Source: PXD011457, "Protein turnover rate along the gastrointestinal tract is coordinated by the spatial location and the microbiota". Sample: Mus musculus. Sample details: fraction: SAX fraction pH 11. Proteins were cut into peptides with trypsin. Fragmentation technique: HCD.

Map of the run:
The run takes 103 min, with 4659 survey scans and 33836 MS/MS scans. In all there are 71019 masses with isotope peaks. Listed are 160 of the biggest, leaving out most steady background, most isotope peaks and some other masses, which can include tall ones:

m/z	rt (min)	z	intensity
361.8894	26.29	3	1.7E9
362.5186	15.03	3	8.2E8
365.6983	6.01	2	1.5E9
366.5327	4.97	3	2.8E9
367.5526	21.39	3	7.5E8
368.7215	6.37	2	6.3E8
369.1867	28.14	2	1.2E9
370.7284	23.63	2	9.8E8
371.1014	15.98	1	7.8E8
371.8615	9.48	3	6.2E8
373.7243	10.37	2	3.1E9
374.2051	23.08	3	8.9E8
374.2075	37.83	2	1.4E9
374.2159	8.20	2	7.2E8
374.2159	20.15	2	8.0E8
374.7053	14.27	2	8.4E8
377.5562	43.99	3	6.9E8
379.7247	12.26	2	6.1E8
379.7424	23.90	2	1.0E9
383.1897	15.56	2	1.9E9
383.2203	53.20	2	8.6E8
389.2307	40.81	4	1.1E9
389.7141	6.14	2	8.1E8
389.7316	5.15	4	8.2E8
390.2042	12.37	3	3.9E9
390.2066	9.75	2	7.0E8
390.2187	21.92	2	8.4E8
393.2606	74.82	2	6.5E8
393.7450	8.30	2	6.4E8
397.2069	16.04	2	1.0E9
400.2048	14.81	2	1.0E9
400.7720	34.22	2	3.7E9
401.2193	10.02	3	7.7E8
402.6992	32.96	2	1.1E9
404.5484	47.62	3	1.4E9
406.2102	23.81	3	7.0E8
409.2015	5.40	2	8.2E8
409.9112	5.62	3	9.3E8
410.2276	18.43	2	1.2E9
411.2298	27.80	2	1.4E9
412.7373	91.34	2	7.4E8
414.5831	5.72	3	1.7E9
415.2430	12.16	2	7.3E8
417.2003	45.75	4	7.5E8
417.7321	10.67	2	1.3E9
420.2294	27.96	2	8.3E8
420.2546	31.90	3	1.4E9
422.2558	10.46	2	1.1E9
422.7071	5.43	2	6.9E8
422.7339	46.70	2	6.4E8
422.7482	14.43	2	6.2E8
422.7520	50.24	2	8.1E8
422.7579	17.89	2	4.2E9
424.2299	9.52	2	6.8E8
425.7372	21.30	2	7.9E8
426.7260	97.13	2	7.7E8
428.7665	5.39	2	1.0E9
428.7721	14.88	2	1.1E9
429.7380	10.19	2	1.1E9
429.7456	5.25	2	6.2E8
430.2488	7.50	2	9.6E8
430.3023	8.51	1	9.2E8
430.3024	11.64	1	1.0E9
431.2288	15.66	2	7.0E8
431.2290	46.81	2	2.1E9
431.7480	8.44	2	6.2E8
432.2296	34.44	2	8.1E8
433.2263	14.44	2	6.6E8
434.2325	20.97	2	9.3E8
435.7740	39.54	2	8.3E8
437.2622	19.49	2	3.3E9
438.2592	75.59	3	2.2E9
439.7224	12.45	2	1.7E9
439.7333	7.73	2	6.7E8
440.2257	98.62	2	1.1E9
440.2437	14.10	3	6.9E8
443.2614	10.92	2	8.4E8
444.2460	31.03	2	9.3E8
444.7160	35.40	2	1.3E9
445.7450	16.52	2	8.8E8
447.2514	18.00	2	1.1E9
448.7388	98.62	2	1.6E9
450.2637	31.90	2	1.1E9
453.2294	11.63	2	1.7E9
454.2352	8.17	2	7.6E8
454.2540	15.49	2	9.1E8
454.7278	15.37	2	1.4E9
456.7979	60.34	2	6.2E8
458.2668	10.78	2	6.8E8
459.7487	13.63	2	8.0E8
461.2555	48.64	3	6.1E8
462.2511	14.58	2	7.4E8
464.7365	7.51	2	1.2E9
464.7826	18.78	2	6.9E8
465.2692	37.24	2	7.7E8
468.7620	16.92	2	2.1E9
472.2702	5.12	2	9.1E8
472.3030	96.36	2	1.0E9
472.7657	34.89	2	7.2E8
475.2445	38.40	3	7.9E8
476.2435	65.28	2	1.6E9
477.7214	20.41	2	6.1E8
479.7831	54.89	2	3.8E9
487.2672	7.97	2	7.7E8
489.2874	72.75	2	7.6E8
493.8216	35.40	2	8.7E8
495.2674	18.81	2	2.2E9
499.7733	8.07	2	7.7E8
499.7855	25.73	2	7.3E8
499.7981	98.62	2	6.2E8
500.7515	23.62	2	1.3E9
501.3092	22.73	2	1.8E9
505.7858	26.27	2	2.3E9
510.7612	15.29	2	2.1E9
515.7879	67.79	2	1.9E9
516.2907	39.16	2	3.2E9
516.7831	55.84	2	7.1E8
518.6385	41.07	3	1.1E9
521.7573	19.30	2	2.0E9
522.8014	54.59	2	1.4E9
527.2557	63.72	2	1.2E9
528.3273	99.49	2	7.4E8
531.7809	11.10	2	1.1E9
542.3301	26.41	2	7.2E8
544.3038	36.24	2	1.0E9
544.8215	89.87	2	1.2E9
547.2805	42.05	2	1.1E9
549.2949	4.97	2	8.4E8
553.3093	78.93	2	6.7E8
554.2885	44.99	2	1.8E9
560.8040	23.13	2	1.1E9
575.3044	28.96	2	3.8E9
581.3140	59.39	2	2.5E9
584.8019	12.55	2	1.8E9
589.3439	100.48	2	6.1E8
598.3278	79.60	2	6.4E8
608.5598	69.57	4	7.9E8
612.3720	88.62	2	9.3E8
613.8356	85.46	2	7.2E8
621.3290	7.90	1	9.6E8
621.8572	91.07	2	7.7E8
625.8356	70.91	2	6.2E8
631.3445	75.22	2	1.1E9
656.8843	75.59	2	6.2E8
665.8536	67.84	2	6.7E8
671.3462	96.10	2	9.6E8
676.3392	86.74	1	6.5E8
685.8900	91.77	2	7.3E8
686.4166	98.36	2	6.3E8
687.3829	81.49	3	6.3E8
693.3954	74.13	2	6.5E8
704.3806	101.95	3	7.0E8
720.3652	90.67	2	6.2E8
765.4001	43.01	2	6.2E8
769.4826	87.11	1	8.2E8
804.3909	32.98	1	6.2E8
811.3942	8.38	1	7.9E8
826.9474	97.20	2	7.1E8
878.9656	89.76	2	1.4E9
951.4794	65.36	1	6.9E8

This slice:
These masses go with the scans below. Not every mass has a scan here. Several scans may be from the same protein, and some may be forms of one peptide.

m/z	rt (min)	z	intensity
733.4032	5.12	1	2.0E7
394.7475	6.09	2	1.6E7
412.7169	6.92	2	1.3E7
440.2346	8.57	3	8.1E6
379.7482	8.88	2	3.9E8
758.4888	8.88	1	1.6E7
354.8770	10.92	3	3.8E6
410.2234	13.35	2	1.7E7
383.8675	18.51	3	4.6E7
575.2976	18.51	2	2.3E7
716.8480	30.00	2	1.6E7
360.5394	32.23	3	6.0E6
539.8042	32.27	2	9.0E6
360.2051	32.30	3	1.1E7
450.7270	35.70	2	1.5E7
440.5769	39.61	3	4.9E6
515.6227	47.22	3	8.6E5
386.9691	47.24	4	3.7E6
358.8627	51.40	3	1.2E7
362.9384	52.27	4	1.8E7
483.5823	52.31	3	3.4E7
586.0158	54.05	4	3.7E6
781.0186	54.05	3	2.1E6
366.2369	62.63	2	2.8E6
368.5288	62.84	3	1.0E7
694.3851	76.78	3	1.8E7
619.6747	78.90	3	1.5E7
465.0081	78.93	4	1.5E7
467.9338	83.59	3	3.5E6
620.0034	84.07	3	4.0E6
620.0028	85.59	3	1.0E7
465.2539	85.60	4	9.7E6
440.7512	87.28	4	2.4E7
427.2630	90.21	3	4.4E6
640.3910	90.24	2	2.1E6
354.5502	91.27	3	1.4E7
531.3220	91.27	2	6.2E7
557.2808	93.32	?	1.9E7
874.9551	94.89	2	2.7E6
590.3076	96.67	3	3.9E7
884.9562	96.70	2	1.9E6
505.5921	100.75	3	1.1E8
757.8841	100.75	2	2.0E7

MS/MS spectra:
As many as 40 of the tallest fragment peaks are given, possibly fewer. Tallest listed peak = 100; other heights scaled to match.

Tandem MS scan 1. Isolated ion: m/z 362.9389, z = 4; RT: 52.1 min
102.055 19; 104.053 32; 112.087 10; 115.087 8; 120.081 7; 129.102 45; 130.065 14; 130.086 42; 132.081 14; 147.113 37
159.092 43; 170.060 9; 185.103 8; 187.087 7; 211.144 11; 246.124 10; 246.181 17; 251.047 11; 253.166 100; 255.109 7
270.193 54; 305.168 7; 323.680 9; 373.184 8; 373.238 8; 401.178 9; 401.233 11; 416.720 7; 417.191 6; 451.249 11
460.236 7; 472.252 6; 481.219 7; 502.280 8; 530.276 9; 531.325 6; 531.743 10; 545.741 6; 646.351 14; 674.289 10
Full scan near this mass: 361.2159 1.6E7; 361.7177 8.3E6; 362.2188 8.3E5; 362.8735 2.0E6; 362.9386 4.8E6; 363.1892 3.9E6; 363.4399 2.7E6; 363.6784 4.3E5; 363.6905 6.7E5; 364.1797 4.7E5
ID: LRMESWDREVK, 99%
Protein: NADH dehydrogenase [ubiquinone] 1 beta subcomplex subunit 9 (Ndufb9, Q9CQJ8)
Peaks accounted for:
* 253.166 = b2-17
* 270.193 = b2
* 129.102 = y1-18
* 159.092 = immonium W
* 130.086 = y1-17
* 147.113 = y1
* 104.053 = immonium M
* 102.055 = immonium E
* 246.181 = y2
* 646.351 = y5
* 401.233 = b3
* 112.087 = immonium R-17
* 323.680 = y5^2
* 401.178 = internal-DRE
* 530.276 = b4
* 502.280 = a4
* 373.238 = a3
* 416.720 = y6^2
* 460.236 = y7^2
* 531.325 = y4
* 417.191 = internal-RME

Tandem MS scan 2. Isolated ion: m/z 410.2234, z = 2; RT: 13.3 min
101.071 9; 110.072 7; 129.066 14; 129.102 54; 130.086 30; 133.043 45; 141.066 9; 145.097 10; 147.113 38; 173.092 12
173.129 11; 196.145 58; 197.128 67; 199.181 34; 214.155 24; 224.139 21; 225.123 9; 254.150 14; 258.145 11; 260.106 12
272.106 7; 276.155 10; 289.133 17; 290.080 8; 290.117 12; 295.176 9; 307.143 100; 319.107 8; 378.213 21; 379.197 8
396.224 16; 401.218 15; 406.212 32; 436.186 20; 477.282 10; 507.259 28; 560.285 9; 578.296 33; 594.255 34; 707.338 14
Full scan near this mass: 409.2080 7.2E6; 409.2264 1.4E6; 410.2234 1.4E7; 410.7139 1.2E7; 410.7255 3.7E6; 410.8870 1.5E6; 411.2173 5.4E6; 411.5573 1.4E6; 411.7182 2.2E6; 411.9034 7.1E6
ID: QLATVC[Carbamidomethyl]K, 99%
Protein: Coronin-7 (Coro7, Q9D2V7)
Peaks accounted for:
* 307.143 = y2
* 129.102 = y1-18
* 133.043 = immonium C(cam)
* 147.113 = y1
* 578.296 = y5
* 406.212 = y3
* 130.086 = y1-17
* 507.259 = y4
* 214.155 = a2
* 224.139 = b2-18
* 289.133 = y2-18
* 396.224 = b4-18
* 401.218 = prec-18^2
* 260.106 = internal-VC[Carbamidomethyl]
* 173.092 = internal-AT
* 290.117 = y2-17
* 145.097 = internal-AT-28
* 101.071 = a1
* 225.123 = b2-17
* 295.176 = b3-18
* 560.285 = y5-18

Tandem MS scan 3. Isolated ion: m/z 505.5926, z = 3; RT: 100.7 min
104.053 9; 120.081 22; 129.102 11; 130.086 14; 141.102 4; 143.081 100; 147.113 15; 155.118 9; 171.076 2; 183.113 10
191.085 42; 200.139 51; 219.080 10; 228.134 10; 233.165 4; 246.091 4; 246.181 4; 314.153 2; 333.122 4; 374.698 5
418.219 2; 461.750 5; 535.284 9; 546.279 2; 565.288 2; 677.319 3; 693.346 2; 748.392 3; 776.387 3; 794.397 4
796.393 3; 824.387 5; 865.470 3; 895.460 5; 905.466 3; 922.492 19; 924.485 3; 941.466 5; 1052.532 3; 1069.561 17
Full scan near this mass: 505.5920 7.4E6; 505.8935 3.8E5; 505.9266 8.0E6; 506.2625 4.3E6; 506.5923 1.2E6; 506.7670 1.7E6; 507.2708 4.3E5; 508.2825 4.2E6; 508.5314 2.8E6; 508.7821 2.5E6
ID: SMNIFGGFRQMVK, 99%
Protein: Mitochondrial adenyl nucleotide antiporter SLC25A24 (Slc25a24, Q8BMD8)
Peaks accounted for:
* 200.139 = internal-NI-28
* 191.085 = a2
* 120.081 = immonium F
* 922.492 = y8
* 1069.561 = y9
* 147.113 = y1
* 130.086 = y1-17
* 129.102 = y1-18
* 228.134 = internal-NI
* 219.080 = b2
* 104.053 = immonium M
* 535.284 = y9^2
* 461.750 = y8^2
* 246.181 = y2
* 246.091 = internal-MN
* 333.122 = b3
* 865.470 = y7
* 905.466 = y8-17
* 1052.532 = y9-17
* 418.219 = internal-GGFR

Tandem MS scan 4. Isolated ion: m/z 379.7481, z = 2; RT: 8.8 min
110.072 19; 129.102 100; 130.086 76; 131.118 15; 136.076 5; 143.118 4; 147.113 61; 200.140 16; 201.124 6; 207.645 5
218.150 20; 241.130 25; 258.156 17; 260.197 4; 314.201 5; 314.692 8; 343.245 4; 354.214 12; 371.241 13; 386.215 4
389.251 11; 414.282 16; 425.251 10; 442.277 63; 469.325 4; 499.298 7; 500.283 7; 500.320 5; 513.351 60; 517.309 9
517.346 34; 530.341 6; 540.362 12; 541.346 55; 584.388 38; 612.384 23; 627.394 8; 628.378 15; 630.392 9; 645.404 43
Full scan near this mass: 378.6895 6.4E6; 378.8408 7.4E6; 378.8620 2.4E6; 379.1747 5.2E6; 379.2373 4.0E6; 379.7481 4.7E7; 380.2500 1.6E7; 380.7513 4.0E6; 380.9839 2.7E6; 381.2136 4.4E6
ID: TRLAVAK, 99%
Protein: Mitochondrial adenyl nucleotide antiporter SLC25A24 (Slc25a24, Q8BMD8)
Peaks accounted for:
* 129.102 = y1-18
* 130.086 = y1-17
* 442.277 = b4
* 147.113 = y1
* 513.351 = a5
* 541.346 = b5
* 584.388 = a6
* 241.130 = b2-17
* 612.384 = b6
* 218.150 = y2
* 258.156 = b2
* 414.282 = a4
* 200.140 = y2-18
* 371.241 = b3
* 354.214 = b3-17
* 425.251 = b4-17
* 201.124 = y2-17
* 343.245 = a3

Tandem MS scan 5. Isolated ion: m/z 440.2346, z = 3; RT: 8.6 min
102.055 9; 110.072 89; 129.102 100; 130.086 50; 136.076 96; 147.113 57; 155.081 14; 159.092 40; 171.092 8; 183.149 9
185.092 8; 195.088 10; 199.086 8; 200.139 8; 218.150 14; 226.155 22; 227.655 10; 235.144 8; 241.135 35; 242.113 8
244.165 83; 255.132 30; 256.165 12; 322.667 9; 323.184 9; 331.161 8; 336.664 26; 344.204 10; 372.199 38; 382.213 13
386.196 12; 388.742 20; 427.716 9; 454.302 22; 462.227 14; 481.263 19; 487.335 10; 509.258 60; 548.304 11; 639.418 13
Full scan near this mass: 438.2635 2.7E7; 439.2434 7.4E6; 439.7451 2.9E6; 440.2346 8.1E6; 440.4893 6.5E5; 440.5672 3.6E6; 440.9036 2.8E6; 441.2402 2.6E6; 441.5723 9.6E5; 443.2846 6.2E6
ID: RASGHYVTSAAAK, 99%
Protein: Cordon-bleu protein-like 1 (Cobll1, Q3UMF0)
Peaks accounted for:
* 129.102 = y1-18
* 136.076 = immonium Y
* 110.072 = immonium H
* 509.258 = b5
* 147.113 = y1
* 130.086 = y1-17
* 372.199 = b4
* 255.132 = b5^2
* 336.664 = b6^2
* 481.263 = a5
* 218.150 = y2
* 386.196 = b7^2
* 548.304 = y6
* 195.088 = internal-GH
* 344.204 = a4
* 427.716 = b8-18^2
* 200.139 = y2-18
* 331.161 = internal-TSAA

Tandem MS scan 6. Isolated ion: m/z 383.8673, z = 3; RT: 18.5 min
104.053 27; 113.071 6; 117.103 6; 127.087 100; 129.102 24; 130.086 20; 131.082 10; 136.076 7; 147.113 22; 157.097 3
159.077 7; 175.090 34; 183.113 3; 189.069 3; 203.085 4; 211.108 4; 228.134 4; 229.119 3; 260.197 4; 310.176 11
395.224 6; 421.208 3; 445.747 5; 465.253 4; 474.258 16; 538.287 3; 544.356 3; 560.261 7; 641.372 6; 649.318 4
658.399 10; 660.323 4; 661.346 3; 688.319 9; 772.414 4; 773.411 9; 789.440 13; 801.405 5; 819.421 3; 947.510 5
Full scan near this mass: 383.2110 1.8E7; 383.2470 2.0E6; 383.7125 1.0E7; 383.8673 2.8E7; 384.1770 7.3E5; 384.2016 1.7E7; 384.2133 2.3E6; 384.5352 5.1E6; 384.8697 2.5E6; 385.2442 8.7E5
ID: AMGTMNRQLK, 99%
Protein: Charged multivesicular body protein 2a (Chmp2a, Q9DB34)
Peaks accounted for:
* 175.090 = a2
* 104.053 = immonium M
* 129.102 = y1-18
* 147.113 = y1
* 130.086 = y1-17
* 474.258 = y8^2
* 789.440 = y6
* 658.399 = y5
* 131.082 = internal-GT-28
* 159.077 = internal-GT
* 395.224 = y6^2
* 641.372 = y5-17
* 445.747 = y7^2
* 947.510 = y8
* 772.414 = y6-17
* 260.197 = y2
* 203.085 = b2
* 465.253 = y8-18^2
* 189.069 = internal-MG
* 544.356 = y4

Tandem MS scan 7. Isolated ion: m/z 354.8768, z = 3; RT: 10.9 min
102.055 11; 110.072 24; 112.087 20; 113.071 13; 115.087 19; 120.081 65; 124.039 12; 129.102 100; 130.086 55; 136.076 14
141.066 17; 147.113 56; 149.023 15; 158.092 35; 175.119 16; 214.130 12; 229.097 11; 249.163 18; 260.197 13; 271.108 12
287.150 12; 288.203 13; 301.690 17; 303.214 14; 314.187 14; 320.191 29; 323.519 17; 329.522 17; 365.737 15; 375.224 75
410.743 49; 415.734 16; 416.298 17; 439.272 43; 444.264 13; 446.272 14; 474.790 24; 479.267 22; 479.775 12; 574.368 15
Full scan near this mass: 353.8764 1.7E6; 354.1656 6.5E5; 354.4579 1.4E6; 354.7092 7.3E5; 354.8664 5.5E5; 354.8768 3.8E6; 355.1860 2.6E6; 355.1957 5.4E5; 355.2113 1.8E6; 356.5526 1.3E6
ID: NAFRGTIRK, 99%
Protein: Exosome complex component CSL4 (Exosc1, Q9DAA6)
Peaks accounted for:
* 129.102 = y1-18
* 120.081 = immonium F
* 147.113 = y1
* 130.086 = y1-17
* 439.272 = y7^2
* 158.092 = a2
* 474.790 = y8^2
* 112.087 = immonium R-17
* 416.298 = y3
* 365.737 = y6^2
* 574.368 = y5
* 303.214 = y2

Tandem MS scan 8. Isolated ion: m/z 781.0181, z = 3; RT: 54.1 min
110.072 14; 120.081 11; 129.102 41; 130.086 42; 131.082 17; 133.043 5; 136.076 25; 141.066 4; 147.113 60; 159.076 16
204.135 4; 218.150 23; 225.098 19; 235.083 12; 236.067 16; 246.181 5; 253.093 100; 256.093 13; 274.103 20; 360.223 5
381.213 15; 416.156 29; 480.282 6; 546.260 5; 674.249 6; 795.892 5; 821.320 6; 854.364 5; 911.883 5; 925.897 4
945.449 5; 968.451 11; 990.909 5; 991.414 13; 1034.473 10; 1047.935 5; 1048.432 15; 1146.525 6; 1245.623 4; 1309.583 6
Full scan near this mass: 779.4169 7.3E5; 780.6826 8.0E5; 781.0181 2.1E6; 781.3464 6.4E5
ID: ASDMETDRLSGSPAC[Carbamidomethyl]RMDNVK selected as M+1, 90%
Protein: Cordon-bleu protein-like 1 (Cobll1, Q3UMF0)
Peaks accounted for:
* 147.113 = y1
* 130.086 = y1-17
* 129.102 = y1-18
* 416.156 = internal-SPAC[Carbamidomethyl]
* 274.103 = b3
* 131.082 = a2
* 159.076 = b2
* 1048.432 = b19^2 iso1
* 991.414 = b18^2 iso1
* 256.093 = b3-18
* 968.451 = y17^2
* 360.223 = y3
* 795.892 = y14^2
* 1047.935 = b19^2
* 133.043 = immonium C(cam)
* 990.909 = b18^2
* 246.181 = y2
* 141.066 = b2-18

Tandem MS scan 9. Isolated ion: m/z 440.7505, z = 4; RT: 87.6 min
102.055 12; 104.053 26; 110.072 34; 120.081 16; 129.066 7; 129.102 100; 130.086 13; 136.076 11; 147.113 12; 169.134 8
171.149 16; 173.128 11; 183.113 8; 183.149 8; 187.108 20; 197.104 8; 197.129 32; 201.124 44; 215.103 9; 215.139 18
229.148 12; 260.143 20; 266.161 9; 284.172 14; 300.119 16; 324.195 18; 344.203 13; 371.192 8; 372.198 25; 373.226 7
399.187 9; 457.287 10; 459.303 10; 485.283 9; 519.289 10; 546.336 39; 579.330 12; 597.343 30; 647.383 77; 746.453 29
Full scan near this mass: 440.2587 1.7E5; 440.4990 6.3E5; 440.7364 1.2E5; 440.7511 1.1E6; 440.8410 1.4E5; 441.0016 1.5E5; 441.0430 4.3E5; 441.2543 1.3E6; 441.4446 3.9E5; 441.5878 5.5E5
ID: no peptide assigned

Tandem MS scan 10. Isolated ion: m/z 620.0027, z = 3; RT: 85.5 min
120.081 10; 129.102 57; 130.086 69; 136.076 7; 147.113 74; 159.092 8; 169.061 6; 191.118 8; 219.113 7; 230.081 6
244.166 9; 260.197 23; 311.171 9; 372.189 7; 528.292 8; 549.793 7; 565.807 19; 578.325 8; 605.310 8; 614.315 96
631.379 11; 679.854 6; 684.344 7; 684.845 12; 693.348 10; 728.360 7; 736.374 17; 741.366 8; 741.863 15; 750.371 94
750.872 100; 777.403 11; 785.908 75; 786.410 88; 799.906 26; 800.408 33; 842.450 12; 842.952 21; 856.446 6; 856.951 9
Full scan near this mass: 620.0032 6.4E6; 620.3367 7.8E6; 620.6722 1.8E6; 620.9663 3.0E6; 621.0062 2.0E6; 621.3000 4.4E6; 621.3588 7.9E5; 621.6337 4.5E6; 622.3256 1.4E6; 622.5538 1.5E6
ID: EGGIRSLWRGN[Deamidated]GTNVIK, 85%; else other, 15%
Protein: Mitochondrial adenyl nucleotide antiporter SLC25A24 (Slc25a24, Q8BMD8)
Peaks accounted for:
* 750.872 = b14^2 iso1
* 614.315 = b11^2
* 750.371 = b14^2
* 147.113 = y1
* 130.086 = y1-17
* 129.102 = y1-18
* 800.408 = b15^2 iso1
* 799.906 = b15^2
* 260.197 = y2
* 741.863 = b14-17^2
* 631.379 = y6
* 693.348 = b13^2
* 856.951 = b16^2 iso1
* 741.366 = b14-18^2
* 528.292 = b9^2
* 605.310 = b11-18^2
* 159.092 = immonium W
* 684.344 = b13-18^2
* 372.189 = internal-GTNV
* 856.446 = b16^2
* 169.061 = b2-18

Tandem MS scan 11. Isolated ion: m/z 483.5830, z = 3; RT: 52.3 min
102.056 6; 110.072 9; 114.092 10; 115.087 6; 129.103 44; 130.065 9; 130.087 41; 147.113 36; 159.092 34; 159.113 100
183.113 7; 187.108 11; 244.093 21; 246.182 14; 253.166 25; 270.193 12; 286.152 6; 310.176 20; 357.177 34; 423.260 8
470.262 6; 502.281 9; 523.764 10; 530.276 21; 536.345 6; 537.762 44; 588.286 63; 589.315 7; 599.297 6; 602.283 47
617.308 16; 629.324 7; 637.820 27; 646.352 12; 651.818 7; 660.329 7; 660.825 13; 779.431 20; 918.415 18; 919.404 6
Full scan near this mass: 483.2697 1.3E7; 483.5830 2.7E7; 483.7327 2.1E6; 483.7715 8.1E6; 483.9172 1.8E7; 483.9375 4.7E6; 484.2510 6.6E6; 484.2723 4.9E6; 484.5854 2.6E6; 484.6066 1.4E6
Same neutral mass as scan 1, in a different charge state and at about the same time. Recurring here: scan 1's b2, b4, y1, y2 and y5.
ID: LRMESWDREVK, 99%
Protein: NADH dehydrogenase [ubiquinone] 1 beta subcomplex subunit 9 (Ndufb9, Q9CQJ8)
Peaks accounted for:
* 602.283 = b9^2
* 129.103 = y1-18
* 537.762 = b8^2
* 130.087 = y1-17
* 147.113 = y1
* 159.092 = immonium W
* 253.166 = b2-17
* 530.276 = b4
* 918.415 = b7
* 617.308 = b5
* 246.182 = y2
* 270.193 = b2
* 646.352 = y5
* 502.281 = a4
* 589.315 = a5
* 629.324 = y5-17
* 651.818 = b10^2
* 102.056 = immonium E
* 286.152 = internal-RE
* 599.297 = b5-18

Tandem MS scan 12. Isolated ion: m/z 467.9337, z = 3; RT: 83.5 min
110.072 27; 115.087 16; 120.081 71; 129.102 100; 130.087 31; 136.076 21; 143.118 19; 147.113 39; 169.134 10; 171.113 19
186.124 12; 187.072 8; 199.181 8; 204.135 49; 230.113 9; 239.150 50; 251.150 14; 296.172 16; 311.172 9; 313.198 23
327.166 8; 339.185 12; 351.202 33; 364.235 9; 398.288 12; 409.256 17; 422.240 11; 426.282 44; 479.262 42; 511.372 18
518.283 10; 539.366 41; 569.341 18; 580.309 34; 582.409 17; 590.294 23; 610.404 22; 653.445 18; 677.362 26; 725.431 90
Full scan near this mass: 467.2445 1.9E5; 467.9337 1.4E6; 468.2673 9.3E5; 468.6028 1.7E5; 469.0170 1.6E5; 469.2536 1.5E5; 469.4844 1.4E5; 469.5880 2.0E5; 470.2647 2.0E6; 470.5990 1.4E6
ID: [Carbamidomethyl]-VRLLADPTGAFGK, 75%; else other, 25%
Protein: Peroxiredoxin-5, mitochondrial (Prdx5, P99029), if the peptide is right
Peaks accounted for:
* 129.102 = a1
* 725.431 = b6
* 120.081 = immonium F
* 204.135 = y2
* 426.282 = b3
* 479.262 = y5
* 539.366 = b4
* 147.113 = y1
* 580.309 = y6
* 351.202 = y3
* 130.087 = y1-17
* 677.362 = y7
* 313.198 = b2
* 610.404 = b5
* 511.372 = a4
* 409.256 = b3-17
* 582.409 = a5
* 296.172 = b2-17
* 398.288 = a3
* 186.124 = y2-18
* 339.185 = y7^2
* 422.240 = y4
* 230.113 = internal-TGA
* 187.072 = internal-AD
* 327.166 = internal-PTGA

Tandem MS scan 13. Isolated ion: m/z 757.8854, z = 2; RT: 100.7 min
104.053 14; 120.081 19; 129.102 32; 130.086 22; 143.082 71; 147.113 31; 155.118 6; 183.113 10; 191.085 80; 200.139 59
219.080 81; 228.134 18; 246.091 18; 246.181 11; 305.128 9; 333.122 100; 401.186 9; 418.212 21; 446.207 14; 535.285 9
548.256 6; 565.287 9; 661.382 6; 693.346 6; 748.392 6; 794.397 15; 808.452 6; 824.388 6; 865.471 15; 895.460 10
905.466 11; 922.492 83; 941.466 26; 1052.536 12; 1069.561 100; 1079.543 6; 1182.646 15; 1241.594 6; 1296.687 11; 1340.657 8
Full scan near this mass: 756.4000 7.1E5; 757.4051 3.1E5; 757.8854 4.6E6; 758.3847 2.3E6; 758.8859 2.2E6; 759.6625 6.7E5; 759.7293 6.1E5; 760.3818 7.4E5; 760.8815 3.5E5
Same neutral mass as scan 3, in a different charge state and at about the same time. The peaks in common include that scan's b2, b3, y1, y2, y7, y8, y9 and y9^2.
ID: SMNIFGGFRQMVK, 99%
Protein: Mitochondrial adenyl nucleotide antiporter SLC25A24 (Slc25a24, Q8BMD8)
Peaks accounted for:
* 1069.561 = y9
* 333.122 = b3
* 922.492 = y8
* 219.080 = b2
* 191.085 = a2
* 200.139 = internal-NI-28
* 129.102 = y1-18
* 147.113 = y1
* 130.086 = y1-17
* 418.212 = a4
* 120.081 = immonium F
* 246.091 = internal-MN
* 228.134 = internal-NI
* 1182.646 = y10
* 865.471 = y7
* 446.207 = b4
* 104.053 = immonium M
* 1052.536 = y9-17
* 905.466 = y8-17
* 246.181 = y2
* 1296.687 = y11
* 305.128 = a3
* 535.285 = y9^2
* 661.382 = y5
* 808.452 = y6

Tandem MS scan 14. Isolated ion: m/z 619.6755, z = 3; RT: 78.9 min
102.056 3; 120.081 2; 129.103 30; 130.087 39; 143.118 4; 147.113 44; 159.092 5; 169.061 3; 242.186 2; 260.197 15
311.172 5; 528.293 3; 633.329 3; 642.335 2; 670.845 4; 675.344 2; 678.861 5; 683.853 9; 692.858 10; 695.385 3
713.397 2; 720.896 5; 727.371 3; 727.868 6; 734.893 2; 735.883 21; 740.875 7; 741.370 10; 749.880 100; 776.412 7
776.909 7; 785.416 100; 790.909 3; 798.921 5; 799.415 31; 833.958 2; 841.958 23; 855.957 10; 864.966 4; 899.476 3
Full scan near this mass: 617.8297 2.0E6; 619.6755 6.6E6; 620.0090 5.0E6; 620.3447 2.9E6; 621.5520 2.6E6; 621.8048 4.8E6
Relative to scan 10, this peptide measures about 0.98 Da lighter. Recurring here: scan 10's b9^2, y1 and y2. Moved by the same mass, divided by the ion's charge: scan 10's b13^2 to 692.858, b14^2 to 749.880, b15^2 to 799.415, b16^2 to 855.957.
ID: EGGIRSLWRGNGTNVIK, 99%
Protein: Mitochondrial adenyl nucleotide antiporter SLC25A24 (Slc25a24, Q8BMD8)
Peaks accounted for:
* 785.416 = y8-17
* 749.880 = b14^2
* 147.113 = y1
* 130.087 = y1-17
* 799.415 = b15^2
* 129.103 = y1-18
* 260.197 = y2
* 692.858 = b13^2
* 741.370 = b14-17^2
* 855.957 = b16^2
* 683.853 = b13-18^2
* 740.875 = b14-18^2
* 159.092 = immonium W
* 899.476 = b8
* 102.056 = a1
* 790.909 = b15-17^2
* 528.293 = b9^2
* 169.061 = b2-18
* 633.329 = b12-18^2
* 695.385 = b7-18
* 713.397 = b7
* 642.335 = b12^2
* 242.186 = y2-18

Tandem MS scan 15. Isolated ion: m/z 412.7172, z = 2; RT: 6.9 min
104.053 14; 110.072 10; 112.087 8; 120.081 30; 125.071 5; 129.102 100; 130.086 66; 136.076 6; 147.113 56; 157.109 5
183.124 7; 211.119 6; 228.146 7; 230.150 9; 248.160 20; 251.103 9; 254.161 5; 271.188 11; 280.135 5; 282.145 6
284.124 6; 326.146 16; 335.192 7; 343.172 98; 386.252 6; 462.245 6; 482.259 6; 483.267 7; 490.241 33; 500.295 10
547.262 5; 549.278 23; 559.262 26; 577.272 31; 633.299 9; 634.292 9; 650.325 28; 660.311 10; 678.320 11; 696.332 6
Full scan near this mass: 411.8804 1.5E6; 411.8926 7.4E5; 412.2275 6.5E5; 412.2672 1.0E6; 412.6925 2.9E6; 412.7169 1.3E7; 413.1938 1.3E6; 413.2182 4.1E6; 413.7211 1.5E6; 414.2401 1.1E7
ID: RADFSTK, 99%
Protein: DNA mismatch repair protein Msh2 (Msh2, P43247)
Peaks accounted for:
* 129.102 = y1-18
* 343.172 = b3
* 130.086 = y1-17
* 147.113 = y1
* 490.241 = b4
* 577.272 = b5
* 120.081 = immonium F
* 650.325 = a6
* 559.262 = b5-18
* 549.278 = a5
* 248.160 = y2
* 326.146 = b3-17
* 678.320 = b6
* 660.311 = b6-18
* 230.150 = y2-18
* 112.087 = immonium R-17
* 335.192 = y3
* 228.146 = b2
* 211.119 = b2-17
* 482.259 = y4
* 462.245 = a4
* 280.135 = b5-18^2

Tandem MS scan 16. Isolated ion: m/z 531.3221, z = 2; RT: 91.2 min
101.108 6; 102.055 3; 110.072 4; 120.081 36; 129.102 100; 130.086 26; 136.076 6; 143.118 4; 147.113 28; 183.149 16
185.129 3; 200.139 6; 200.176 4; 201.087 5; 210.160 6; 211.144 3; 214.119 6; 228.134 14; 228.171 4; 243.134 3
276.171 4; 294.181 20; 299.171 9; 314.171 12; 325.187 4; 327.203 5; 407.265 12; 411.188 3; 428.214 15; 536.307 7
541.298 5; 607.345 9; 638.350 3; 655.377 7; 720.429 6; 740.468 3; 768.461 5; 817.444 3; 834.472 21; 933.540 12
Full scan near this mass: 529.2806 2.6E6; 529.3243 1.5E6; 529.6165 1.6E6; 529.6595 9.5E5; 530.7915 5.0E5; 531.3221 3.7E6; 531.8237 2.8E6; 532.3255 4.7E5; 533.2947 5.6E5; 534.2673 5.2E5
ID: KVNLAELFK, 99%
Protein: Peroxiredoxin-5, mitochondrial (Prdx5, P99029)
Peaks accounted for:
* 129.102 = y1-18
* 120.081 = immonium F
* 147.113 = y1
* 130.086 = y1-17
* 834.472 = y7
* 294.181 = y2
* 428.214 = internal-NLAE
* 228.134 = internal-NL
* 933.540 = y8
* 314.171 = internal-LAE
* 407.265 = y3
* 607.345 = y5
* 299.171 = internal-NLA
* 655.377 = b6
* 536.307 = y4
* 200.139 = internal-NL-28
* 210.160 = b2-18
* 214.119 = internal-VN
* 720.429 = y6
* 101.108 = a1
* 201.087 = internal-AE
* 327.203 = internal-VNL
* 768.461 = b7
* 325.187 = b3-17
* 276.171 = y2-18
* 200.176 = a2
* 228.171 = b2
* 102.055 = immonium E
* 638.350 = b6-17
* 185.129 = internal-LA
* 211.144 = b2-17
* 243.134 = internal-EL
* 740.468 = a7
* 817.444 = y7-17

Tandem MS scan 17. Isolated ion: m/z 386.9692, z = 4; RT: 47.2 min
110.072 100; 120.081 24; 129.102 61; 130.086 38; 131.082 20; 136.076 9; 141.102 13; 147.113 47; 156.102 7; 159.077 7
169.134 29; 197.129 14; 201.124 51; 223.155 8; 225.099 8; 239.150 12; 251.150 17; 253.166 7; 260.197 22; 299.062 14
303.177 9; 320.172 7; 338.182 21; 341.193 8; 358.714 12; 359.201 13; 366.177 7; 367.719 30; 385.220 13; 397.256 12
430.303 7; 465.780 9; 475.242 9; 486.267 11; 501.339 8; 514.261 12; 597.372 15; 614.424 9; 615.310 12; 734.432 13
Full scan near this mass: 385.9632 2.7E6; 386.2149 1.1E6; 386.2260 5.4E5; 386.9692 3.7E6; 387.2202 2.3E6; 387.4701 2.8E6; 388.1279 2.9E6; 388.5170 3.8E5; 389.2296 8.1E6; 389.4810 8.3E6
ID: DIRETPVHSLHLK, 99%
Protein: Adipose-secreted signaling protein (Adissp, Q9D1K7)
Peaks accounted for:
* 110.072 = immonium H
* 129.102 = y1-18
* 201.124 = a2
* 147.113 = y1
* 130.086 = y1-17
* 367.719 = y6^2
* 169.134 = internal-PV-28
* 260.197 = y2
* 338.182 = internal-HSL
* 251.150 = internal-LH
* 597.372 = y5
* 197.129 = internal-PV
* 734.432 = y6
* 385.220 = b3
* 615.310 = b5
* 358.714 = y6-18^2
* 514.261 = b4
* 397.256 = y3
* 486.267 = a4
* 465.780 = y8^2
* 475.242 = internal-HSLH
* 225.099 = internal-HS
* 223.155 = internal-LH-28
* 320.172 = internal-HSL-18

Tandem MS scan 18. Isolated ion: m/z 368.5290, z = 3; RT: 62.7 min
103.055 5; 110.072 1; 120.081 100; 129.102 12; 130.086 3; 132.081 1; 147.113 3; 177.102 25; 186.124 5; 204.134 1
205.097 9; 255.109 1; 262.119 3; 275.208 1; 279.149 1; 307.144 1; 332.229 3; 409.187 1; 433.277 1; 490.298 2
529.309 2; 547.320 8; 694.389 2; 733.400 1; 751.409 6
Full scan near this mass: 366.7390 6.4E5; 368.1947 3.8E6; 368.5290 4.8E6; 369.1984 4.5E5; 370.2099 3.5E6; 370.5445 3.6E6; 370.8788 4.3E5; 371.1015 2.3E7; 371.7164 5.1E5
ID: NIVDDGKSQK, 90%
Protein: tRNA (adenine(58)-N(1))-methyltransferase non-catalytic subunit TRM6 (Trmt6, Q8CE96)
Peaks accounted for:
* 129.102 = y1-18
* 547.320 = y5
* 147.113 = y1
* 130.086 = y1-17
* 490.298 = y4
* 529.309 = y5-18
Probable second peptide in the scan: FGFGFGGTGKK (3+, m/z 368.19): b2 205.097, y2 275.208, y3 332.229, b4 409.187, y4 433.277, y7 694.389, y8 751.409

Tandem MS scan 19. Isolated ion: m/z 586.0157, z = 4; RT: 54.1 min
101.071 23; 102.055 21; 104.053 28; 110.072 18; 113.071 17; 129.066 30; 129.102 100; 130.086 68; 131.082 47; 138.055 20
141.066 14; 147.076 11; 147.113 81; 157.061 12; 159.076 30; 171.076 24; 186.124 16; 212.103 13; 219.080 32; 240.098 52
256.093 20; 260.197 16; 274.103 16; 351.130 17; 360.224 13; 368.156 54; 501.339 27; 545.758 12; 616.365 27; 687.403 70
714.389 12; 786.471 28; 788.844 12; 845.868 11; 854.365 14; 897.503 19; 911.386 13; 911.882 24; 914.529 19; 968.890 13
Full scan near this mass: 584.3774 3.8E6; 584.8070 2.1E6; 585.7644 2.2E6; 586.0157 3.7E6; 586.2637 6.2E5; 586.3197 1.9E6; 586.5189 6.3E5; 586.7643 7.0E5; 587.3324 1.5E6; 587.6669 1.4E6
ID: ASDMETDRLSGSPAC[Carbamidomethyl]RMDNVK selected as M+1, 90%
Protein: Cordon-bleu protein-like 1 (Cobll1, Q3UMF0)
Peaks accounted for:
* 129.102 = y1-18
* 147.113 = y1
* 130.086 = y1-17
* 131.082 = a2
* 159.076 = b2
* 104.053 = immonium M
* 102.055 = immonium E
* 256.093 = b3-18
* 274.103 = b3
* 141.066 = b2-18
* 360.224 = y3
* 545.758 = y9^2

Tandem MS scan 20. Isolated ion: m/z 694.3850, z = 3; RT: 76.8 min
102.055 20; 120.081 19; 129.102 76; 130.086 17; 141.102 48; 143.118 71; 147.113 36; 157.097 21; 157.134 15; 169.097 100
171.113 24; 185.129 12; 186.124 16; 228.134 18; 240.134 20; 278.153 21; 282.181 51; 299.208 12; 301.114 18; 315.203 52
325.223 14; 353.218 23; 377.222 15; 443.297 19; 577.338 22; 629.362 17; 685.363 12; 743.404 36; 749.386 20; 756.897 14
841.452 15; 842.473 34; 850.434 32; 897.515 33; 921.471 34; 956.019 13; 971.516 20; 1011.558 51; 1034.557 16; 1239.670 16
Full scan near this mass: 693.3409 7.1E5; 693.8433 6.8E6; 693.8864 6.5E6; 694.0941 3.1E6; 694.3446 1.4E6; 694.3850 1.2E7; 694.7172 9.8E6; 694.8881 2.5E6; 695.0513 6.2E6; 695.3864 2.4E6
ID: GLGVARTLENVEVNGEKPAK, 99%
Protein: Peptidyl-prolyl cis-trans isomerase D (Ppid, Q9CR16)
Peaks accounted for:
* 169.097 = internal-PA
* 129.102 = y1-18
* 143.118 = a2
* 315.203 = y3
* 1011.558 = b10
* 141.102 = internal-PA-28
* 743.404 = y7
* 147.113 = y1
* 842.473 = y8
* 897.515 = b9
* 171.113 = b2
* 157.097 = internal-GV
* 971.516 = y9
* 102.055 = immonium E
* 443.297 = y4
* 228.134 = b3
* 301.114 = internal-NGE
* 130.086 = y1-17
* 629.362 = y6
* 1239.670 = b12
* 956.019 = y18^2

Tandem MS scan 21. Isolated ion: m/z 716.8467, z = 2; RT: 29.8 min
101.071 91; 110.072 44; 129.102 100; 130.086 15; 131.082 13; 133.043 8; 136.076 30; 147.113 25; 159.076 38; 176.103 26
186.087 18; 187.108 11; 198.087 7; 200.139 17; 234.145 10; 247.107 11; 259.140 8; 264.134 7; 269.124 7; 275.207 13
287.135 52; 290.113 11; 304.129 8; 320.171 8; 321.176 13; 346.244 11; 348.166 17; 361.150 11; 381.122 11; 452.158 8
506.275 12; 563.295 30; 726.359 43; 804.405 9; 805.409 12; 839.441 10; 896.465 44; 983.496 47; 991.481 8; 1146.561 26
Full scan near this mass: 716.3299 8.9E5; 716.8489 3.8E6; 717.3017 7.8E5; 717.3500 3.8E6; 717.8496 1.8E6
ID: TGQYSGIYGC[Carbamidomethyl]AKK, 99%
Protein: Mitochondrial adenyl nucleotide antiporter SLC25A24 (Slc25a24, Q8BMD8)
Peaks accounted for:
* 129.102 = y1-18
* 101.071 = immonium Q
* 287.135 = b3
* 983.496 = y9
* 896.465 = y8
* 726.359 = y6
* 159.076 = b2
* 136.076 = immonium Y
* 563.295 = y5
* 1146.561 = y10
* 147.113 = y1
* 186.087 = internal-GQ
* 200.139 = internal-AK
* 130.086 = y1-17
* 275.207 = y2
* 131.082 = a2
* 506.275 = y4
* 381.122 = internal-YGC[Carbamidomethyl]
* 346.244 = y3
* 839.441 = y7
* 133.043 = immonium C(cam)
* 452.158 = internal-YGC[Carbamidomethyl]A
* 259.140 = a3
* 269.124 = b3-18

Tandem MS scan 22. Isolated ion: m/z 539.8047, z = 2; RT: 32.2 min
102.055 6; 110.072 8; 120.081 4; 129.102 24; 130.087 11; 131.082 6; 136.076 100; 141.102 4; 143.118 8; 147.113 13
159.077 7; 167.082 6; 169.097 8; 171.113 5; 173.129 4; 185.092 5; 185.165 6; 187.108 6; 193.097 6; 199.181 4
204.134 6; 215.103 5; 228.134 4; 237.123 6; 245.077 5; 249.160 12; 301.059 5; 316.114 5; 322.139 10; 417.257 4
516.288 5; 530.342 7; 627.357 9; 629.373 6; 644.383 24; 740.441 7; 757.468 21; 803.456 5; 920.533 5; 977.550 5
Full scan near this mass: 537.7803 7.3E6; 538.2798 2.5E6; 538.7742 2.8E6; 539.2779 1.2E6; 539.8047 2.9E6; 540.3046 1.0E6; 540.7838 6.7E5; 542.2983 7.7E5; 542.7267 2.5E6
ID: TGYLNLRNK, 99%
Protein: DCC-interacting protein 13-beta (Appl2, Q8K3G9)
Peaks accounted for:
* 136.076 = immonium Y
* 129.102 = y1-18
* 644.383 = y5
* 757.468 = y6
* 147.113 = y1
* 130.087 = y1-17
* 322.139 = b3
* 627.357 = y5-17
* 159.077 = b2
* 740.441 = y6-17
* 530.342 = y4
* 131.082 = a2
* 920.533 = y7
* 977.550 = y8
* 228.134 = internal-LN
* 417.257 = y3

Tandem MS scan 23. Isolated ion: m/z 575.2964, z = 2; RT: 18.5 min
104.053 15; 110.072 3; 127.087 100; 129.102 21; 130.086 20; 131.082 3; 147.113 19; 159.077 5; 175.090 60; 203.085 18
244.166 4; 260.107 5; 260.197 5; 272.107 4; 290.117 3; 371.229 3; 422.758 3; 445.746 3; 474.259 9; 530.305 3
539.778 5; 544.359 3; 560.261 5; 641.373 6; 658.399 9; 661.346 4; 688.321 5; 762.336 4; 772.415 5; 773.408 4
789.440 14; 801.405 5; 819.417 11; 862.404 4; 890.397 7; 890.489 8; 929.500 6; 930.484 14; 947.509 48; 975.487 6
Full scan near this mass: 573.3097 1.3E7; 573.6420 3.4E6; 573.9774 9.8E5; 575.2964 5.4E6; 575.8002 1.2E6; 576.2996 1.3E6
Same neutral mass as scan 6, in a different charge state and at about the same time. Recurring here: that scan's y1, y2, y4, y5, y6, y7^2, y8 and y8^2.
ID: AMGTMNRQLK, 99%
Protein: Charged multivesicular body protein 2a (Chmp2a, Q9DB34)
Peaks accounted for:
* 175.090 = a2
* 947.509 = y8
* 129.102 = y1-18
* 130.086 = y1-17
* 147.113 = y1
* 203.085 = b2
* 104.053 = immonium M
* 789.440 = y6
* 930.484 = y8-17
* 474.259 = y8^2
* 658.399 = y5
* 890.489 = y7
* 890.397 = b8
* 641.373 = y5-17
* 929.500 = y8-18
* 772.415 = y6-17
* 159.077 = internal-GT
* 260.197 = y2
* 539.778 = y9^2
* 260.107 = b3
* 762.336 = b7
* 862.404 = a8
* 272.107 = internal-MGT-18
* 290.117 = internal-MGT
* 445.746 = y7^2
* 131.082 = internal-GT-28
* 544.359 = y4
* 371.229 = y3-17

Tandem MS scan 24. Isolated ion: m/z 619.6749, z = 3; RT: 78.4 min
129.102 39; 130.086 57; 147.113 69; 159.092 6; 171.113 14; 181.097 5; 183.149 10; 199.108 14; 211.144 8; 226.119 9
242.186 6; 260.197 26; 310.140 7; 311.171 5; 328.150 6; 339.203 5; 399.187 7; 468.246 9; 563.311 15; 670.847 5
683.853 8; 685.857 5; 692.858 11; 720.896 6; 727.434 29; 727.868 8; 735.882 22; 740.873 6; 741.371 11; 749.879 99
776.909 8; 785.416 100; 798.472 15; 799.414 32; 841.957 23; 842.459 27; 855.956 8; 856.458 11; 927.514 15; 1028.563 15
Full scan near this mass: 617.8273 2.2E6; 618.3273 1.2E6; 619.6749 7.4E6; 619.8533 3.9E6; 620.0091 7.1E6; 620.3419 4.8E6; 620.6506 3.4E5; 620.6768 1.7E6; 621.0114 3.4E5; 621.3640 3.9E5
Same precursor as scan 14. Recurring here: scan 14's b13^2, b14^2, b15^2, b16^2, y1 and y2.
ID: EGGIRSLWRGNGTNVIK, 90%
Protein: Mitochondrial adenyl nucleotide antiporter SLC25A24 (Slc25a24, Q8BMD8)
Peaks accounted for:
* 785.416 = y8-17
* 749.879 = b14^2
* 147.113 = y1
* 130.086 = y1-17
* 129.102 = y1-18
* 799.414 = b15^2
* 260.197 = y2
* 171.113 = internal-GI
* 741.371 = b14-17^2
* 692.858 = b13^2
* 856.458 = b16^2 iso1
* 855.956 = b16^2
* 683.853 = b13-18^2
* 740.873 = b14-18^2
* 159.092 = immonium W
* 242.186 = y2-18

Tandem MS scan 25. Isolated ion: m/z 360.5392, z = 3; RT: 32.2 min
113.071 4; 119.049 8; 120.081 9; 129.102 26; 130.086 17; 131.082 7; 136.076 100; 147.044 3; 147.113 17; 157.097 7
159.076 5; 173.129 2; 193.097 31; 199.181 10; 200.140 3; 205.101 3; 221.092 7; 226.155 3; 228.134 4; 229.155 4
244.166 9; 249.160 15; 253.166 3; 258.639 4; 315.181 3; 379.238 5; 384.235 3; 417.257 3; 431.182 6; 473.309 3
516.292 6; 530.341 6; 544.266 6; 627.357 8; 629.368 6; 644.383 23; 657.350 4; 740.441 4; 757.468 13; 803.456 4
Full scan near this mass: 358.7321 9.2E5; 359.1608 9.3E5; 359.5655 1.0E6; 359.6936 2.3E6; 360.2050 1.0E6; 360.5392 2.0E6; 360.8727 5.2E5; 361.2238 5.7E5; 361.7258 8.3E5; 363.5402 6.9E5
ID: TGYLNLRNK selected as M+1, 99%
Protein: DCC-interacting protein 13-beta (Appl2, Q8K3G9)
Peaks accounted for:
* 136.076 = immonium Y
* 193.097 = internal-GY-28
* 129.102 = y1-18
* 644.383 = y5
* 147.113 = y1
* 130.086 = y1-17
* 757.468 = y6
* 627.357 = y5-17
* 131.082 = y2^2
* 221.092 = internal-GY
* 530.341 = y4
* 159.076 = b2
* 379.238 = y6^2
* 228.134 = internal-LN
* 740.441 = y6-17
* 384.235 = internal-NLR
* 200.140 = internal-LN-28
* 417.257 = y3

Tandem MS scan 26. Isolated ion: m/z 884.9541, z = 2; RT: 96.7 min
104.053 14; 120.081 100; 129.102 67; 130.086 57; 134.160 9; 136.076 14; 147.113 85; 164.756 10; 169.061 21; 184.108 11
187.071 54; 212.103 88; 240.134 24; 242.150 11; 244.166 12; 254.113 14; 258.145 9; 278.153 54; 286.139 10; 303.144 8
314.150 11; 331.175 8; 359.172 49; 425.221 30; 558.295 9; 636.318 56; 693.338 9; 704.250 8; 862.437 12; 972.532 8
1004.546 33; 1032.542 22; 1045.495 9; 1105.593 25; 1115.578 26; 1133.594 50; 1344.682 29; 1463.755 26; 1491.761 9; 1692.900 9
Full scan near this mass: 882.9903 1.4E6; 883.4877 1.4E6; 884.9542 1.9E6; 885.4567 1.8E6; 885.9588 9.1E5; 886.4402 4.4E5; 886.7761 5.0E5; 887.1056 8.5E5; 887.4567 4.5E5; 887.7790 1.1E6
ID: EGVSGLYRGITPNFMK, 99%
Protein: Mitochondrial adenyl nucleotide antiporter SLC25A24 (Slc25a24, Q8BMD8)
Peaks accounted for:
* 120.081 = immonium F
* 212.103 = internal-PN
* 147.113 = y1
* 129.102 = y1-18
* 130.086 = y1-17
* 636.318 = y5
* 278.153 = y2
* 187.071 = b2
* 1133.594 = b11
* 359.172 = internal-PNF
* 1004.546 = a10
* 425.221 = y3
* 1344.682 = b13
* 1115.578 = b11-18
* 1463.755 = a14
* 1105.593 = a11
* 1032.542 = b10
* 169.061 = b2-18
* 104.053 = immonium M
* 136.076 = immonium Y
* 862.437 = b8
* 184.108 = internal-PN-28
* 286.139 = b3
* 258.145 = a3
* 1491.761 = b14
* 558.295 = b11-18^2

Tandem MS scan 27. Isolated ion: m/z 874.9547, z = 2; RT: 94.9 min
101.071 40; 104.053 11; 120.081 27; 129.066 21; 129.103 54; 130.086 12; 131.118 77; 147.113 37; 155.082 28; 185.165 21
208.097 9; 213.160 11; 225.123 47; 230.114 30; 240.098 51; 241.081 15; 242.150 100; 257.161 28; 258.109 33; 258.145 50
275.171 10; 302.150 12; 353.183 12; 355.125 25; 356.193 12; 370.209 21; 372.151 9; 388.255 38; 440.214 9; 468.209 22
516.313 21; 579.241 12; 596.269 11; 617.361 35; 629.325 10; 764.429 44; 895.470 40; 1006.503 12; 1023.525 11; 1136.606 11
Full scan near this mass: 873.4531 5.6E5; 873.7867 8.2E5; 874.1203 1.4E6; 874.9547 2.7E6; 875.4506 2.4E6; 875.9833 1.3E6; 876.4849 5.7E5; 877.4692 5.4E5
ID: LQQENLQMFTQLQK, 99%
Protein: Serine/threonine-protein kinase Nek9 (Nek9, Q8K1R7)
Peaks accounted for:
* 242.150 = b2
* 129.103 = y1-18
* 240.098 = internal-QE-18
* 258.145 = y2-17
* 225.123 = b2-17
* 764.429 = y6
* 101.071 = immonium Q
* 895.470 = y7
* 388.255 = y3
* 147.113 = y1
* 617.361 = y5
* 258.109 = internal-QE
* 230.114 = internal-TQ
* 257.161 = y2-18
* 120.081 = immonium F
* 370.209 = b3
* 516.313 = y4
* 1006.503 = y8-17
* 356.193 = internal-NLQ
* 130.086 = y1-17
* 353.183 = b3-17
* 104.053 = immonium M
* 1136.606 = y9
* 596.269 = b5-17
* 1023.525 = y8
* 275.171 = y2
* 372.151 = internal-QEN

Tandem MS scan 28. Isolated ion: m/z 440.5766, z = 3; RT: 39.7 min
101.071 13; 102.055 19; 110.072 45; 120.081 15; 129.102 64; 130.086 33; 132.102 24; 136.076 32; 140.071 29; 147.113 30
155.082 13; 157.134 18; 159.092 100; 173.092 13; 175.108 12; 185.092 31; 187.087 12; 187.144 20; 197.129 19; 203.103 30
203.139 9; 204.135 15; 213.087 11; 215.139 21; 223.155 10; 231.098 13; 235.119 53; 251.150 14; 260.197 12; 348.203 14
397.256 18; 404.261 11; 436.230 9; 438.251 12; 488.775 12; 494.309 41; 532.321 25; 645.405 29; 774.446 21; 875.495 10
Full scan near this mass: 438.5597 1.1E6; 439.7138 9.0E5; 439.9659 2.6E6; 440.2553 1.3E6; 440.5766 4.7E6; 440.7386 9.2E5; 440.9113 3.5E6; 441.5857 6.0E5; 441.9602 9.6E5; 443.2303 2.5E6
ID: ETLTTELQTRK, 99%
Protein: Polycomb protein Suz12 (Suz12, Q80U70)
Peaks accounted for:
* 129.102 = y1-18
* 130.086 = y1-17
* 203.103 = a2
* 147.113 = y1
* 645.405 = y5
* 532.321 = y4
* 774.446 = y6
* 102.055 = a1
* 231.098 = b2
* 101.071 = immonium Q
* 438.251 = y7^2
* 488.775 = y8^2
* 213.087 = b2-18
* 404.261 = y3
* 875.495 = y7

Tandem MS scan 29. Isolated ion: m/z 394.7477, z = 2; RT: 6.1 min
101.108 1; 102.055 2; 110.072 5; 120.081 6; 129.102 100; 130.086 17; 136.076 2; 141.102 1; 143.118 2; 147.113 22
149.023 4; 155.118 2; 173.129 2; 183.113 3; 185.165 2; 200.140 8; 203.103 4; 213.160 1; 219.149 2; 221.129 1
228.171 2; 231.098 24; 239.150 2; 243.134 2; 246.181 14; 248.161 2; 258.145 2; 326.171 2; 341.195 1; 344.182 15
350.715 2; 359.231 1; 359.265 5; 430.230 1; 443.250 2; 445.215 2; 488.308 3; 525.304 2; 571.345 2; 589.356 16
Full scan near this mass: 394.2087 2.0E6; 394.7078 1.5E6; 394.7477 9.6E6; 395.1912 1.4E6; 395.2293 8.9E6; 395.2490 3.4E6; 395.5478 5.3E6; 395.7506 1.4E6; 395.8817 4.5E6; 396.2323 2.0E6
ID: AKTEIVK, 99%
Protein: DCC-interacting protein 13-beta (Appl2, Q8K3G9)
Peaks accounted for:
* 129.102 = y1-18
* 147.113 = y1
* 130.086 = y1-17
* 589.356 = y5
* 344.182 = internal-TEI
* 246.181 = y2
* 200.140 = b2
* 359.265 = y3
* 183.113 = b2-17
* 488.308 = y4
* 350.715 = y6-17^2
* 326.171 = internal-TEI-18
* 228.171 = y2-18
* 443.250 = internal-TEIV
* 571.345 = y5-18
* 525.304 = b5-18
* 102.055 = immonium E
* 430.230 = b4
* 359.231 = y6^2
* 101.108 = immonium K

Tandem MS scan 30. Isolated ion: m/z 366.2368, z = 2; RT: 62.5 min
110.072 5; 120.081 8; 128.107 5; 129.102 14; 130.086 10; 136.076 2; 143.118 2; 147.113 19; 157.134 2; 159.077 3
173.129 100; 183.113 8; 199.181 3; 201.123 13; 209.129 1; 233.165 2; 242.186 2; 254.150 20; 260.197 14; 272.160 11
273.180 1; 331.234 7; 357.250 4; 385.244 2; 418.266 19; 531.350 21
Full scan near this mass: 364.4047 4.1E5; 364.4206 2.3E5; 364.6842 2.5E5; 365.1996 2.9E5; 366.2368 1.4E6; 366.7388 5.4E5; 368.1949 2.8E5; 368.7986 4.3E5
ID: SLISALK, 98%
Protein: Rho GTPase-activating protein 26 (Arhgap26, Q6ZQ82) (or a close relative)
Peaks accounted for:
* 173.129 = a2
* 531.350 = y5
* 254.150 = internal-ISA-18
* 418.266 = y4
* 147.113 = y1
* 260.197 = y2
* 129.102 = y1-18
* 201.123 = b2
* 272.160 = internal-ISA
* 130.086 = y1-17
* 183.113 = b2-18
* 331.234 = y3
* 159.077 = internal-SA
* 385.244 = internal-LISA
* 242.186 = y2-18

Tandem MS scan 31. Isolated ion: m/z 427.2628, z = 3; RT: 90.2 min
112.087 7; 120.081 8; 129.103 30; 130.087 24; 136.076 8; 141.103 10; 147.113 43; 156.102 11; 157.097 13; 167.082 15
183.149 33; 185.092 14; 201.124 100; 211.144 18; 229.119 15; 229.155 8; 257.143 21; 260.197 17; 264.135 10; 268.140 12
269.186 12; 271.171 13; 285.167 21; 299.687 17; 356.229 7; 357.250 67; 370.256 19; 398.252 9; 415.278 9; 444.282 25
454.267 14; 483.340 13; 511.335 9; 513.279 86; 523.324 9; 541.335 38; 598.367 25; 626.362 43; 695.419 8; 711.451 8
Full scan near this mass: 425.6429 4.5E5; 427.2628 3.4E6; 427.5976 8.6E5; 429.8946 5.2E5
ID: DIQRLLPSPLK, 99%
Protein: Integrator complex subunit 9 (Ints9, Q8K114)
Peaks accounted for:
* 201.124 = a2
* 513.279 = b4
* 357.250 = y3
* 626.362 = b5
* 147.113 = y1
* 541.335 = y5
* 183.149 = internal-LP-28
* 129.103 = y1-18
* 444.282 = y4
* 598.367 = a5
* 130.087 = y1-17
* 285.167 = internal-QR
* 257.143 = b4^2
* 211.144 = internal-LP
* 260.197 = y2
* 229.119 = b2
* 167.082 = internal-PS-18
* 185.092 = internal-PS
* 157.097 = internal-PS-28
* 271.171 = y5^2
* 398.252 = internal-IQR
* 511.335 = internal-IQRL
* 523.324 = y5-18
* 112.087 = immonium R-17

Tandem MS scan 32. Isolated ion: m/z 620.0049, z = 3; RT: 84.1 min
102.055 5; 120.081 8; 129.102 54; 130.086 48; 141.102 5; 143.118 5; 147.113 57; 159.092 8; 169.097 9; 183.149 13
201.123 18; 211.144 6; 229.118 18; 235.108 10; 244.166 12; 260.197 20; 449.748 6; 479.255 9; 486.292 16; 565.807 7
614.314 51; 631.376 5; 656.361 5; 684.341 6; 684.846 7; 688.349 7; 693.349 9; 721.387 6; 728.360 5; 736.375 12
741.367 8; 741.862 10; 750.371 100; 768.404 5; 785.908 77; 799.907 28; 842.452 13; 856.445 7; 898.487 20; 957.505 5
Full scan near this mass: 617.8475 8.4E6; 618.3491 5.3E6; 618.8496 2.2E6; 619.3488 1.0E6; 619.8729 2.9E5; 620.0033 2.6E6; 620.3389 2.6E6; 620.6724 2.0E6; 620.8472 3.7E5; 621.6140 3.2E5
The same precursor as scan 10. Recurring here: that scan's b11^2, b13^2, b14^2, b15^2, b16^2, y1, y2 and y6.
ID: EGGIRSLWRGN[Deamidated]GTNVIK, 80%; else other, 20%
Protein: Mitochondrial adenyl nucleotide antiporter SLC25A24 (Slc25a24, Q8BMD8), if the peptide is right
Peaks accounted for:
* 750.371 = b14^2
* 147.113 = y1
* 129.102 = y1-18
* 614.314 = b11^2
* 130.086 = y1-17
* 799.907 = b15^2
* 260.197 = y2
* 201.123 = internal-SL
* 741.862 = b14-17^2
* 693.349 = b13^2
* 741.367 = b14-18^2
* 159.092 = immonium W
* 856.445 = b16^2
* 684.846 = b13-18^2 iso1
* 684.341 = b13-18^2
* 102.055 = a1
* 631.376 = y6

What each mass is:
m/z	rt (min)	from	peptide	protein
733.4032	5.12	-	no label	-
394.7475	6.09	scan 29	AKTEIVK	Appl2
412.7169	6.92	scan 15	RADFSTK	Msh2
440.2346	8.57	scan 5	RASGHYVTSAAAK	Cobll1
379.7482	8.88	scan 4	TRLAVAK	Slc25a24
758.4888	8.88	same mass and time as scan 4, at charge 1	TRLAVAK	Slc25a24
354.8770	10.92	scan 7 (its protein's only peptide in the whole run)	NAFRGTIRK	Exosc1 (rests on one peptide)
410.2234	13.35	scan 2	QLATVC[Carbamidomethyl]K	Coro7
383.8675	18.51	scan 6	AMGTMNRQLK	Chmp2a
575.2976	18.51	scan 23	AMGTMNRQLK	Chmp2a
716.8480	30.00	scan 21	TGQYSGIYGC[Carbamidomethyl]AKK	Slc25a24
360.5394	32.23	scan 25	TGYLNLRNK selected as M+1	Appl2
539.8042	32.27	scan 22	TGYLNLRNK	Appl2
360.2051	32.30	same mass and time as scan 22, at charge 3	TGYLNLRNK	Appl2
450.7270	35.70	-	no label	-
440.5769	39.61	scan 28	ETLTTELQTRK	Suz12
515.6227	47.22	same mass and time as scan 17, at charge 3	DIRETPVHSLHLK	Adissp
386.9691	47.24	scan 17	DIRETPVHSLHLK	Adissp
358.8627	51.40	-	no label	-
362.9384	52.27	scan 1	LRMESWDREVK	Ndufb9
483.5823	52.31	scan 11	LRMESWDREVK	Ndufb9
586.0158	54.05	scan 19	ASDMETDRLSGSPAC[Carbamidomethyl]RMDNVK selected as M+1	Cobll1
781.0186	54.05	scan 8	ASDMETDRLSGSPAC[Carbamidomethyl]RMDNVK selected as M+1	Cobll1
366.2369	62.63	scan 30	SLISALK	Arhgap26 (or a close relative)
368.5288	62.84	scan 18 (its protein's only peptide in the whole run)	NIVDDGKSQK	Trmt6 (rests on one peptide)
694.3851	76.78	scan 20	GLGVARTLENVEVNGEKPAK	Ppid
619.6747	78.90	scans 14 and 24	EGGIRSLWRGNGTNVIK	Slc25a24
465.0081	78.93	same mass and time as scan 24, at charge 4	EGGIRSLWRGNGTNVIK	Slc25a24
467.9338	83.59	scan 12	[Carbamidomethyl]-VRLLADPTGAFGK (uncertain)	Prdx5, if the peptide is right
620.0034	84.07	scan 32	EGGIRSLWRGN[Deamidated]GTNVIK (uncertain)	Slc25a24, if the peptide is right
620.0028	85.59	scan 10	EGGIRSLWRGN[Deamidated]GTNVIK	Slc25a24
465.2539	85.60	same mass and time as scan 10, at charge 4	EGGIRSLWRGN[Deamidated]GTNVIK	Slc25a24
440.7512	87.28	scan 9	no label	-
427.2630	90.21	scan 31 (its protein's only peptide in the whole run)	DIQRLLPSPLK	Ints9 (rests on one peptide)
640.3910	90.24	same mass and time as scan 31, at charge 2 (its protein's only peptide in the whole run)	DIQRLLPSPLK	Ints9 (rests on one peptide)
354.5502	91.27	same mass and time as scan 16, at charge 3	KVNLAELFK	Prdx5
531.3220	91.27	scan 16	KVNLAELFK	Prdx5
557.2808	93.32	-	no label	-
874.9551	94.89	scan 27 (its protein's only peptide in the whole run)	LQQENLQMFTQLQK	Nek9 (rests on one peptide)
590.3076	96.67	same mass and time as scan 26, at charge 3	EGVSGLYRGITPNFMK	Slc25a24
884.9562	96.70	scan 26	EGVSGLYRGITPNFMK	Slc25a24
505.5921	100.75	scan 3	SMNIFGGFRQMVK	Slc25a24
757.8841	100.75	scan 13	SMNIFGGFRQMVK	Slc25a24

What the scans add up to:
- Scans 3, 4, 10, 13, 14, 21, 24 and 26: 5 peptides of Mitochondrial adenyl nucleotide antiporter SLC25A24 (Slc25a24, Q8BMD8). These scans cover residues 229-258, 312-331 and 436-451 of its 475 residues. Scan 32 may belong here too.
- Scans 5, 8 and 19: 2 peptides of Cordon-bleu protein-like 1 (Cobll1, Q3UMF0). These scans cover residues 636-656 and 956-968 of its 1273 residues.
- Scans 22, 25 and 29: 2 peptides of DCC-interacting protein 13-beta (Appl2, Q8K3G9). These scans cover residues 159-165 and 281-289 of its 662 residues.